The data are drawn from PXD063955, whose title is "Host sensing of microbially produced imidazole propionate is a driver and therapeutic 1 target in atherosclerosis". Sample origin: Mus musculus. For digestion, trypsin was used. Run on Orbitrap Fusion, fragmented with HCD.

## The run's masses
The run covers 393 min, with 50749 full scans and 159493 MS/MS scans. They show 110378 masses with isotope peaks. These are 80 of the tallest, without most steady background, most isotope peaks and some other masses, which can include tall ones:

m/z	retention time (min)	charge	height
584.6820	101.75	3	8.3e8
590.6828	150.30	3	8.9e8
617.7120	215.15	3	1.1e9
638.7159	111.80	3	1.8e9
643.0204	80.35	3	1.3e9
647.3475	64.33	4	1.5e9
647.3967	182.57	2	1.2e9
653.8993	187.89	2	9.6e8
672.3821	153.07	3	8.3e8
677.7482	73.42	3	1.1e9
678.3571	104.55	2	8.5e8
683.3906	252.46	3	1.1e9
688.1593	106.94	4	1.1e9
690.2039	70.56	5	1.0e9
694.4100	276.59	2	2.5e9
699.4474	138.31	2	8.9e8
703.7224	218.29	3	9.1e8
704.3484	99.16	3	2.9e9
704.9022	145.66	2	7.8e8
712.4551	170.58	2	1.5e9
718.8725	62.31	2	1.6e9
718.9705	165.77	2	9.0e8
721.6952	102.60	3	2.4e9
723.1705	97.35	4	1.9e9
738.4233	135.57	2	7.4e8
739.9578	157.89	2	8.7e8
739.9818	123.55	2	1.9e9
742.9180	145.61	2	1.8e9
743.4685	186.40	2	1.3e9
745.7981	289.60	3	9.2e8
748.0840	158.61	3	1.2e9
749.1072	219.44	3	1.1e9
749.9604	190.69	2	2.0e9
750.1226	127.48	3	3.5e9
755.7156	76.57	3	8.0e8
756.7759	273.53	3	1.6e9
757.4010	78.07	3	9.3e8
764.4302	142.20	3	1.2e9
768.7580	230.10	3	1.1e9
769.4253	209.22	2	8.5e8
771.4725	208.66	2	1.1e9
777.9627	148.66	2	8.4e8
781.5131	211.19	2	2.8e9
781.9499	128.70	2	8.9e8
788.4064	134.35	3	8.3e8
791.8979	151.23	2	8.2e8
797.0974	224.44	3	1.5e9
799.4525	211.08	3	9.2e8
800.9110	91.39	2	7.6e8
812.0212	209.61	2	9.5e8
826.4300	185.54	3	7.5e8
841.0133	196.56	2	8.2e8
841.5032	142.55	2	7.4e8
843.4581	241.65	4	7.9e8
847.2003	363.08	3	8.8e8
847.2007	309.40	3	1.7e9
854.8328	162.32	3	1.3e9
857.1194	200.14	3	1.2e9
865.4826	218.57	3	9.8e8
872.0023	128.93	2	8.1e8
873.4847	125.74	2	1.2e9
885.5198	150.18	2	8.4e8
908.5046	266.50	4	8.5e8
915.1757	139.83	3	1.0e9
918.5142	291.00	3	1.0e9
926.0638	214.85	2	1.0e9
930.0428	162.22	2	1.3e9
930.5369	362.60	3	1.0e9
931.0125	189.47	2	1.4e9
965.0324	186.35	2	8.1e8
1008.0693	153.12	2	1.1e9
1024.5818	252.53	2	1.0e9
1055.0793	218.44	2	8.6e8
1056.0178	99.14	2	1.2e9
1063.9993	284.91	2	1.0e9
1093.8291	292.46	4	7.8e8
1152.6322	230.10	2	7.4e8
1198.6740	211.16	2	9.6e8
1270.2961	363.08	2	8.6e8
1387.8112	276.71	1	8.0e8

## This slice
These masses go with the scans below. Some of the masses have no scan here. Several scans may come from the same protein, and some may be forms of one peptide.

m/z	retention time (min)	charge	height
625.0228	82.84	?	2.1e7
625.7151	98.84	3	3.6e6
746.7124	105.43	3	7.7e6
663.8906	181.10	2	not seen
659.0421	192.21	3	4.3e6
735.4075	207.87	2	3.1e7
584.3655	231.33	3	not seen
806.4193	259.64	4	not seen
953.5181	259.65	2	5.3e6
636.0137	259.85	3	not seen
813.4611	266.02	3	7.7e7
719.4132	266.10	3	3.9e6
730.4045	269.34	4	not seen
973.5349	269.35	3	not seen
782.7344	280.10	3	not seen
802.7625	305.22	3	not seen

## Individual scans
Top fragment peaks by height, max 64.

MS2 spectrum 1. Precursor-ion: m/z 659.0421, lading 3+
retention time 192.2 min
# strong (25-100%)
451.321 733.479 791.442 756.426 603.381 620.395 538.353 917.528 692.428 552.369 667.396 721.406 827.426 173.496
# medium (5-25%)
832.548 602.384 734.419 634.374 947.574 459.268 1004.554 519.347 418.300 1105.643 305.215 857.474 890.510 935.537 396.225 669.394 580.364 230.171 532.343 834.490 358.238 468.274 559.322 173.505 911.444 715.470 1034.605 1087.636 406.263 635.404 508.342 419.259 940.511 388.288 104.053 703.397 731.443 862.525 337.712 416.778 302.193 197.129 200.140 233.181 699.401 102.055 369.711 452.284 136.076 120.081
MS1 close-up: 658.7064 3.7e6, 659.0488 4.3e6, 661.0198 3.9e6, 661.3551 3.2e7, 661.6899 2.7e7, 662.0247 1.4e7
Candidate: [TMTpro]-NLAMGVNLTSMSK[TMTpro] selected as M+1 (prob. 90%)
Explained peaks:
104.053 → imm(M)
305.215 → intact tag
369.711 → y4-18(2+)
419.259 → b1
451.321 → y1
532.343 → b2
538.353 → y2
603.381 → b3
669.394 → y3
734.419 → b4
756.426 → y4
791.442 → b5
857.474 → y5
890.510 → b6
1004.554 → b7
Probable second peptide in the scan: [TMTpro]-TLTIVDTGIGM[Oxidation]TK[TMTpro] [z=3] - b2 519.347, y2 552.369, b3 620.395, y3 699.401, b4 733.479, b5 832.548, b6 947.574, b8 1105.643

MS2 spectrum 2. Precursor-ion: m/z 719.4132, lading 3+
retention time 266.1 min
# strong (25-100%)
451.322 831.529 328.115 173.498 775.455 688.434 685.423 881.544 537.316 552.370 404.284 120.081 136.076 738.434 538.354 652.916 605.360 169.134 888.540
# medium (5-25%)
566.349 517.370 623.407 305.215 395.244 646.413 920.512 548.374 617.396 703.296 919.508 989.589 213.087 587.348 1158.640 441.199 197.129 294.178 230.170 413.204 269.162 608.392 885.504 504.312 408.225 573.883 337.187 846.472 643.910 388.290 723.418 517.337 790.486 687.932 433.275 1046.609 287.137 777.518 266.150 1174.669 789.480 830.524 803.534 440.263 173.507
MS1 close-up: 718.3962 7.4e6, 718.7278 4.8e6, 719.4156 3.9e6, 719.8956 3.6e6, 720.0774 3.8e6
Candidate: [TMTpro]-QATLIPDDLFDATK[TMTpro] (prob. 90%)
Explained peaks:
120.081 → imm(F)
305.215 → intact tag
328.115 → int PDD
433.275 → b1
441.199 → int IPDD
451.322 → y1
504.312 → b2
552.370 → y2
587.348 → b3-18
605.360 → b3
623.407 → y3
703.296 → int PDDLFD
738.434 → y4
803.534 → a5
831.529 → b5
885.504 → y5
1158.640 → b8

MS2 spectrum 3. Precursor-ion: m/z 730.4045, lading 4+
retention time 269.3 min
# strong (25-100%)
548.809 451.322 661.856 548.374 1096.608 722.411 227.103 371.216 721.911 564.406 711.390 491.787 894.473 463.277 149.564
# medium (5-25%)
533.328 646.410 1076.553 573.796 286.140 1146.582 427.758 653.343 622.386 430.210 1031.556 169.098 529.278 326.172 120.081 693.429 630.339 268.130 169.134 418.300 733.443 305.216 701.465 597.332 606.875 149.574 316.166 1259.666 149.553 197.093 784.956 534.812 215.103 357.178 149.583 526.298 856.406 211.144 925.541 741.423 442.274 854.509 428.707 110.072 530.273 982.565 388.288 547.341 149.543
Candidate: [TMTpro]-LDLSNNDISSLPC[Carbamidomethyl]SLGNLHLK[TMTpro] (prob. 90%)
Explained peaks:
110.072 → imm(H)
305.216 → intact tag
418.300 → b1
451.322 → y1
533.328 → b2
564.406 → y2
646.410 → b3
701.465 → y3
721.911 → y10(2+)
722.411 → y10(2+) 13C
733.443 → b4
1076.553 → b7

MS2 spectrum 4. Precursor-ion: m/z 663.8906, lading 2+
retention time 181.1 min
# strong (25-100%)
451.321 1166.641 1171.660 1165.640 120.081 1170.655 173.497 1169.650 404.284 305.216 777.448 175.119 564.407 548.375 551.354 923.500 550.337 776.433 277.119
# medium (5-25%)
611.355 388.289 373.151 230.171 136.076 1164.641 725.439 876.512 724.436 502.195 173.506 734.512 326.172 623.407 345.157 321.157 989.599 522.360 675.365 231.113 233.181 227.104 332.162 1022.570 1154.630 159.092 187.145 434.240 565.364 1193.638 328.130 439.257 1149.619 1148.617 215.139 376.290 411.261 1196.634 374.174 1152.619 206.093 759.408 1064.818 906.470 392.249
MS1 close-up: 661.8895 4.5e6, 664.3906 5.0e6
Candidate: [TMTpro]-VFPEVLYR (prob. 99%)
Explained peaks:
120.081 → imm(F)
136.076 → imm(Y)
175.119 → y1
305.216 → intact tag
321.157 → y2-17
326.172 → int PEV
374.174 → int FPE
376.290 → a1
404.284 → b1
434.240 → y3-17
439.257 → int PEVL
550.337 → y4
551.354 → b2
759.408 → y6-17
776.433 → y6
777.448 → b4
876.512 → b5
906.470 → y7-17
923.500 → y7
989.599 → b6

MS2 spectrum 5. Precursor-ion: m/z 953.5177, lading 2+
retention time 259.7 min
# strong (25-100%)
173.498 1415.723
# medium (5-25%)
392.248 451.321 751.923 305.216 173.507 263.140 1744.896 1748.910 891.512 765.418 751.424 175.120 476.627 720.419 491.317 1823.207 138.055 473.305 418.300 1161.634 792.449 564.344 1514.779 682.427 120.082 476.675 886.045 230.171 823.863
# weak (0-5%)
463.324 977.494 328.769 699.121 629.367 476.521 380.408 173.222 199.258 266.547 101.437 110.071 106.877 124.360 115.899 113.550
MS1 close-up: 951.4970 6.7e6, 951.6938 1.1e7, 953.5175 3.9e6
Candidate: [TMTpro]-SVPEEMALLQSLER (prob. 90%)
Explained peaks:
175.120 → y1
305.216 → intact tag
392.248 → b1
463.324 → a2
473.305 → b2-18
491.317 → b2
977.494 → b6
1415.723 → y12

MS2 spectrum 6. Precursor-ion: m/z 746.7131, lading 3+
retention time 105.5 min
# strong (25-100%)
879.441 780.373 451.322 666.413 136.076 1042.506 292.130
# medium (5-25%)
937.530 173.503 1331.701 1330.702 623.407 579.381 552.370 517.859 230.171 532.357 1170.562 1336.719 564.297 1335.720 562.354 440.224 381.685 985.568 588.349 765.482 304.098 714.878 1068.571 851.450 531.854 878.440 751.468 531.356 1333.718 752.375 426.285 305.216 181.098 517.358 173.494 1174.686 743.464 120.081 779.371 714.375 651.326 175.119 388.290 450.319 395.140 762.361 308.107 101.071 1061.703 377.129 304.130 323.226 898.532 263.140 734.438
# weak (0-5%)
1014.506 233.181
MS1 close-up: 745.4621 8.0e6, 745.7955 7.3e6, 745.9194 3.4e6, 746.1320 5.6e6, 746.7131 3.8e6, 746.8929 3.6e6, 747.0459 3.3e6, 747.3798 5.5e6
Candidate: [TMTpro]-SGDSEVYQMGDVSQK[TMTpro] (prob. 99%)
Explained peaks:
101.071 → imm(Q)
136.076 → imm(Y)
263.140 → int VY
292.130 → int YQ
304.098 → int MGD
305.216 → intact tag
451.322 → y1
562.354 → y2-17
564.297 → b3
579.381 → y2
651.326 → b4
666.413 → y3
752.375 → a5
762.361 → b5-18
765.482 → y4
780.373 → b5
851.450 → a6
879.441 → b6
937.530 → y6
1014.506 → a7
1042.506 → b7
1068.571 → y7
1170.562 → b8

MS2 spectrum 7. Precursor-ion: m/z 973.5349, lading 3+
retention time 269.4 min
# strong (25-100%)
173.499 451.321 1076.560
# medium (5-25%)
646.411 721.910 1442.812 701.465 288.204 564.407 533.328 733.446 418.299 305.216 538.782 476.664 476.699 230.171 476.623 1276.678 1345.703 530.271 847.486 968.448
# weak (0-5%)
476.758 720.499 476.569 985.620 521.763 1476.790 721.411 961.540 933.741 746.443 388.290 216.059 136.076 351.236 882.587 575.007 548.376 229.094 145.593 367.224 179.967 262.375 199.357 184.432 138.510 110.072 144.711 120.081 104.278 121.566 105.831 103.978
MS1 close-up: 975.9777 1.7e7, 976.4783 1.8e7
Same neutral mass as scan 3, in a different charge state and at about the same time. Recurring here: scan 3's b2, b3, b4, b7, y1, y2, y3 and y10(2+).
Candidate: [TMTpro]-LDLSNNDISSLPC[Carbamidomethyl]SLGNLHLK[TMTpro] (prob. 99%)
Explained peaks:
110.072 → imm(H)
229.094 → int NN
305.216 → intact tag
351.236 → y3(2+)
418.299 → b1
451.321 → y1
533.328 → b2
564.407 → y2
646.411 → b3
701.465 → y3
721.910 → y10(2+)
733.446 → b4
847.486 → b5
985.620 → y6
1076.560 → b7
1276.678 → b9
1345.703 → b10-18
1442.812 → y10
1476.790 → b11

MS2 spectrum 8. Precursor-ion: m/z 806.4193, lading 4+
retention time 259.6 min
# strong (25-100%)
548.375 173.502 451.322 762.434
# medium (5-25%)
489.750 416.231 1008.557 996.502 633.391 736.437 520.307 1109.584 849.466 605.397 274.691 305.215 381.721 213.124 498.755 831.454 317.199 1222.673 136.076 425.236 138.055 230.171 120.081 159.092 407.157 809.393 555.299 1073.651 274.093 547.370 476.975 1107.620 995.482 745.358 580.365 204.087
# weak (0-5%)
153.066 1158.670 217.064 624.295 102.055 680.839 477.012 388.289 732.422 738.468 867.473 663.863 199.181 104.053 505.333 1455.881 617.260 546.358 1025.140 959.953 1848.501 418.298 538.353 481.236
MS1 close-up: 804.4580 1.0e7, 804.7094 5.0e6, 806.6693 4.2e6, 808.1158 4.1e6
Candidate: [TMTpro]-DRPGTGEDDLEQATEALDSISLGPK[TMTpro] (prob. 40%); else [TMTpro]-DRPGTGEDDLEQATEALDSISLPGK[TMTpro] (prob. 35%); else something unlisted (prob. 25%)
Explained peaks under the best match:
102.055 → imm(E)
274.691 → y2(2+)
305.215 → intact tag
416.231 → b5(2+)
451.322 → y1
548.375 → y2
605.397 → y3
624.295 → b9(2+)
680.839 → b10(2+)
745.358 → b11(2+)
809.393 → b12(2+)
831.454 → b5
867.473 → y14(2+)
959.953 → b15(2+)
995.482 → b16(2+)

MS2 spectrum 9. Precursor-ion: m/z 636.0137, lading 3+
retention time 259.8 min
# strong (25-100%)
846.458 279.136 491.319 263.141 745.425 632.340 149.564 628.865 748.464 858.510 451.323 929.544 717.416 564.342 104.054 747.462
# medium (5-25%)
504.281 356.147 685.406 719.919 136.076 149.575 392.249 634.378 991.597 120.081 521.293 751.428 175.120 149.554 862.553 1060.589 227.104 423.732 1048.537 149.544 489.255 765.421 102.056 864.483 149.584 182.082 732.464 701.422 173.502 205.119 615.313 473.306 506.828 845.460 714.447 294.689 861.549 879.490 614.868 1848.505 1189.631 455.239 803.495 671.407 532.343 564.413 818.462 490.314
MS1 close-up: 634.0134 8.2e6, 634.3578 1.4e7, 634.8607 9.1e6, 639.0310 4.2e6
The same neutral mass as scan 5, in a different charge state and at about the same time. Recurring here: scan 5's b1, b2 and y1.
Candidate: [TMTpro]-SVPEEMALLQSLER (prob. 99%)
Explained peaks:
102.056 → imm(E)
104.054 → imm(M)
175.120 → y1
356.147 → int PEE
392.249 → b1
473.306 → b2-18
491.319 → b2
504.281 → y4
615.313 → y5-17
632.340 → y5
717.416 → b4
745.425 → y6
818.462 → a5
846.458 → b5
858.510 → y7
929.544 → y8
1048.537 → b7
1060.589 → y9
1189.631 → y10

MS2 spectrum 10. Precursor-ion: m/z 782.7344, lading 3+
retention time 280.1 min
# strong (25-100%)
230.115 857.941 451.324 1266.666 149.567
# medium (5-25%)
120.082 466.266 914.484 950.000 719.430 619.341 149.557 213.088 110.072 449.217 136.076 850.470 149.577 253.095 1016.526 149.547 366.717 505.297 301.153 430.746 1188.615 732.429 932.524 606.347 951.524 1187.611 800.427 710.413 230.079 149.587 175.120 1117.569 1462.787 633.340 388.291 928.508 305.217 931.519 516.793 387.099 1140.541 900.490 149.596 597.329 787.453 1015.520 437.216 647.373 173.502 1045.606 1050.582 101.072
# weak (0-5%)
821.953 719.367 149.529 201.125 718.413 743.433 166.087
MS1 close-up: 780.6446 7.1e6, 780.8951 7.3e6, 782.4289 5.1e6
Candidate: [TMTpro]-AETLMTVTDPVHDIAFAPN (prob. 99%)
Explained peaks:
110.072 → imm(H)
120.082 → imm(F)
201.125 → int TV
213.088 → y2-17
230.115 → y2
253.095 → int HD
301.153 → y3
305.217 → intact tag
437.216 → int HDIA
449.217 → int DPVH
505.297 → b2
606.347 → b3
633.340 → int PVHDIA
719.430 → b4
800.427 → b12(2+)
850.470 → b5
857.941 → b13(2+)
914.484 → b14(2+)
950.000 → b15(2+)
951.524 → b6
1050.582 → b7
1266.666 → b9
1462.787 → b11

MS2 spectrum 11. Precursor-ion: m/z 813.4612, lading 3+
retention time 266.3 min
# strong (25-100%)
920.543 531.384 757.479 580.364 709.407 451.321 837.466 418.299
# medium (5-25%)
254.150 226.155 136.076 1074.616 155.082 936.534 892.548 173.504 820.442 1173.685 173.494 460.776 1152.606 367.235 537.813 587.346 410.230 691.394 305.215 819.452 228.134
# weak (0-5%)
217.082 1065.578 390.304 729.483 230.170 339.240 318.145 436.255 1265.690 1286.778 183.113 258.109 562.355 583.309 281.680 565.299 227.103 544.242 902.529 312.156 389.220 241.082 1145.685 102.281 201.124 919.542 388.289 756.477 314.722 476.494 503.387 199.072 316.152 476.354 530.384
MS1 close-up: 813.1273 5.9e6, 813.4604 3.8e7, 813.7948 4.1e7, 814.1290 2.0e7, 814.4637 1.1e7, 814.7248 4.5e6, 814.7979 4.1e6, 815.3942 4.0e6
Candidate: [TMTpro]-LLPEYPGVLSEVQEEK[TMTpro] (prob. 99%)
Explained peaks:
136.076 → imm(Y)
155.082 → int PG
183.113 → int LS-18
199.072 → int SE-18
201.124 → int LS
217.082 → int SE
227.103 → int PE
228.134 → int VQ
254.150 → int PGV
258.109 → int QE
281.680 → y2-18(2+)
305.215 → intact tag
316.152 → int SEV
318.145 → int YPG
367.235 → int PGVL
390.304 → a1
410.230 → y4-18(2+)
418.299 → b1
451.321 → y1
503.387 → a2
531.384 → b2
544.242 → int PEYPG
562.355 → y2-18
580.364 → y2
583.309 → int PGVLSE
691.394 → y3-18
709.407 → y3
729.483 → a4
757.479 → b4
819.452 → y4-18
820.442 → y4-17
837.466 → y4
892.548 → a5
902.529 → b5-18
920.543 → b5
936.534 → y5
1065.578 → y6
1074.616 → b7
1145.685 → a8
1152.606 → y7
1173.685 → b8
1265.690 → y8
1286.778 → b9

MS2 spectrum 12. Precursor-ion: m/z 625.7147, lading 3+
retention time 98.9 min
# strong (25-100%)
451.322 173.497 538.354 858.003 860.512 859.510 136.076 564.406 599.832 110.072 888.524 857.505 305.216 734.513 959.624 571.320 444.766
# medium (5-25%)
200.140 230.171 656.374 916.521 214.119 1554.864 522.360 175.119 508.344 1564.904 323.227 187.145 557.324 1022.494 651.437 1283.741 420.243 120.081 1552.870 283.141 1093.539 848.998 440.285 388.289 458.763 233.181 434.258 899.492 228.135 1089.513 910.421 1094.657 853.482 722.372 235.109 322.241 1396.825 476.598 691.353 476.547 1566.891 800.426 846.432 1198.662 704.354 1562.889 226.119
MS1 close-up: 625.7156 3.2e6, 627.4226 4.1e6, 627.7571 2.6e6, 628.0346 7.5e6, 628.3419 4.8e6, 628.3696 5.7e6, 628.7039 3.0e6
Candidate: [TMTpro]-DRGPSVPQGLLK[TMTpro] (prob. 99%)
Explained peaks:
283.141 → int PQG
305.216 → intact tag
420.243 → b1
451.322 → y1
458.763 → b6(2+)
564.406 → y2
571.320 → b8(2+)
599.832 → b9(2+)
656.374 → b10(2+)
734.513 → y4
800.426 → b5-17
888.524 → a6
899.492 → b6-17
916.521 → b6
959.624 → y6
1198.662 → b9

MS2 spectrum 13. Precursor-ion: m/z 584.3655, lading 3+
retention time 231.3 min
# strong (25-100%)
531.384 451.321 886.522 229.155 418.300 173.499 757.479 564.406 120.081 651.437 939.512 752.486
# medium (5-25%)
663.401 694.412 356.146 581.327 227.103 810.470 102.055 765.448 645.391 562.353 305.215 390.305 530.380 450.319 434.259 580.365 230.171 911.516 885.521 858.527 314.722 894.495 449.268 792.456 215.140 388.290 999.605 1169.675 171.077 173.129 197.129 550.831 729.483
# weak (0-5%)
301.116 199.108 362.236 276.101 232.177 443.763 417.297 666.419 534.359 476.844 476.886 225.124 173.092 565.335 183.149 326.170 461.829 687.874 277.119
Candidate: [TMTpro]-ILPEEITSLK[TMTpro] (prob. 99%)
Explained peaks:
102.055 → imm(E)
197.129 → int IT-18
199.108 → int PE-28
215.140 → int IT
227.103 → int PE
305.215 → intact tag
356.146 → int PEE
390.305 → a1
418.300 → b1
451.321 → y1
531.384 → b2
564.406 → y2
651.437 → y3
729.483 → a4
752.486 → y4
757.479 → b4
858.527 → a5
886.522 → b5
999.605 → b6
1169.675 → b8-18

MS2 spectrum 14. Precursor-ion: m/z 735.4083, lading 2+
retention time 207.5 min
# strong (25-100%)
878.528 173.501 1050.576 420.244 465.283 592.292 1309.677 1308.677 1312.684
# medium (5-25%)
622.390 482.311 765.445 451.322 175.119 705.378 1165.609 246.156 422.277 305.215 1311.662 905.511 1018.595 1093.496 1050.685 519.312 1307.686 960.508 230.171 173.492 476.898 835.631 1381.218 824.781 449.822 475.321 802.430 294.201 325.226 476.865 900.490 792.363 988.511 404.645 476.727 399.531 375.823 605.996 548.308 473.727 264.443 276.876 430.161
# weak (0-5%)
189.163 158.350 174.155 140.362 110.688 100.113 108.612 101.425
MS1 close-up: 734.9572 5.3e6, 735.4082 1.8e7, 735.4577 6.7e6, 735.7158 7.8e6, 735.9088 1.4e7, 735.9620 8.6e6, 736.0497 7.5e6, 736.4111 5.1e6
Candidate: [TMTpro]-N[Deamidated]GDLPWPPLR (prob. 99%)
Explained peaks:
175.119 → y1
305.215 → intact tag
420.244 → b1
465.283 → y4-17
482.311 → y4
592.292 → b3
705.378 → b4
765.445 → y6
802.430 → b5
878.528 → y7
988.511 → b6
1050.576 → y9

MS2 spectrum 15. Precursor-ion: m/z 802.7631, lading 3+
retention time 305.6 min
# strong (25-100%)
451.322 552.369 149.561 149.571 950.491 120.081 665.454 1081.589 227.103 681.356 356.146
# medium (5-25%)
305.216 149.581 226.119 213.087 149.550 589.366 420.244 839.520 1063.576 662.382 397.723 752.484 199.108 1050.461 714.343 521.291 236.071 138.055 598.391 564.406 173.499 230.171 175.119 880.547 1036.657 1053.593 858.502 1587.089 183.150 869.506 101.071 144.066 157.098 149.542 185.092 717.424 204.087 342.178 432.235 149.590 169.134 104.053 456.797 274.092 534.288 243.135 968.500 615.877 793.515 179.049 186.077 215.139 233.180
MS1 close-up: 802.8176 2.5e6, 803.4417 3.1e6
Candidate: [TMTpro]-N[Deamidated]NFLSSLPEEMSSLTK[TMTpro] (prob. 98%)
Explained peaks:
104.053 → imm(M)
120.081 → imm(F)
305.216 → intact tag
356.146 → int PEE
420.244 → b1
451.322 → y1
534.288 → b2
552.369 → y2
665.454 → y3
681.356 → b3
752.484 → y4
839.520 → y5
950.491 → b6-18
968.500 → b6
1053.593 → a7
1063.576 → b7-18
1081.589 → b7

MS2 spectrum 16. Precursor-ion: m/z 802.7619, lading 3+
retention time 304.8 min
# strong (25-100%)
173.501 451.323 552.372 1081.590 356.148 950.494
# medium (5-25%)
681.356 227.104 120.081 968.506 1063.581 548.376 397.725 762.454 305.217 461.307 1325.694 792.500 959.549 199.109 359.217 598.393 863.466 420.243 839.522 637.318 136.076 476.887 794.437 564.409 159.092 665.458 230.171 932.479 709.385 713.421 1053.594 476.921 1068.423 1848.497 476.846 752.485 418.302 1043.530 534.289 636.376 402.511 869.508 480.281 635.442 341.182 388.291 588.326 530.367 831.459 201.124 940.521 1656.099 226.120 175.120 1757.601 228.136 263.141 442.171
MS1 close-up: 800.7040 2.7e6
The same precursor as scan 15. Shared peaks include scan 15's b3, b6, b7, y1, y2, y3, y4 and y5.
Candidate: [TMTpro]-N[Deamidated]NFLSSLPEEMSSLTK[TMTpro] (prob. 95%)
Explained peaks:
120.081 → imm(F)
305.217 → intact tag
356.148 → int PEE
420.243 → b1
451.323 → y1
534.289 → b2
552.372 → y2
665.458 → y3
681.356 → b3
752.485 → y4
794.437 → b4
839.522 → y5
863.466 → y13(2+)
950.494 → b6-18
968.506 → b6
1053.594 → a7
1063.581 → b7-18
1081.590 → b7
1325.694 → y9

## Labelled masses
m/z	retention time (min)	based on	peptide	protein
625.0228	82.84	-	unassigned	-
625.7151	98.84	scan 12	[TMTpro]-DRGPSVPQGLLK[TMTpro]	Lrrc40
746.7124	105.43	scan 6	[TMTpro]-SGDSEVYQMGDVSQK[TMTpro]	Ssbp1
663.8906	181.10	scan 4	[TMTpro]-VFPEVLYR	Lrrc40
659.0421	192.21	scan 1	[TMTpro]-NLAMGVNLTSMSK[TMTpro] selected as M+1	Pcna
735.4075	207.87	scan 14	[TMTpro]-N[Deamidated]GDLPWPPLR	Dhfr
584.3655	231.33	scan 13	[TMTpro]-ILPEEITSLK[TMTpro]	Lrrc40
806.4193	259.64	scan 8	[TMTpro]-DRPGTGEDDLEQATEALDSISLGPK[TMTpro] (only a guess)	-
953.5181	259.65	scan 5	[TMTpro]-SVPEEMALLQSLER	Lrrc40
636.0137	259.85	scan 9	[TMTpro]-SVPEEMALLQSLER	Lrrc40
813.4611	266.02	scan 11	[TMTpro]-LLPEYPGVLSEVQEEK[TMTpro]	Dhfr
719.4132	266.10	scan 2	[TMTpro]-QATLIPDDLFDATK[TMTpro]	Lrrc40
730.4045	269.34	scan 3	[TMTpro]-LDLSNNDISSLPC[Carbamidomethyl]SLGNLHLK[TMTpro]	Lrrc40
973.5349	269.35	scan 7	[TMTpro]-LDLSNNDISSLPC[Carbamidomethyl]SLGNLHLK[TMTpro]	Lrrc40
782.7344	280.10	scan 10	[TMTpro]-AETLMTVTDPVHDIAFAPN	Seh1l
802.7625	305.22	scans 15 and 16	[TMTpro]-N[Deamidated]NFLSSLPEEMSSLTK[TMTpro]	Lrrc40

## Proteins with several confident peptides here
- Scans 2, 3, 4, 5, 7, 9, 12, 13, 15 and 16: 7 peptides of Leucine-rich repeat-containing protein 40 (Lrrc40, Q9CRC8). These scans cover residues 22-33, 142-151, 303-337, 410-423, 481-496 and 509-516 of its 602 residues.
- Scans 11 and 14: 2 peptides of Dihydrofolate reductase (Dhfr, P00375). These scans cover residues 20-29 and 159-174 of its 187 residues.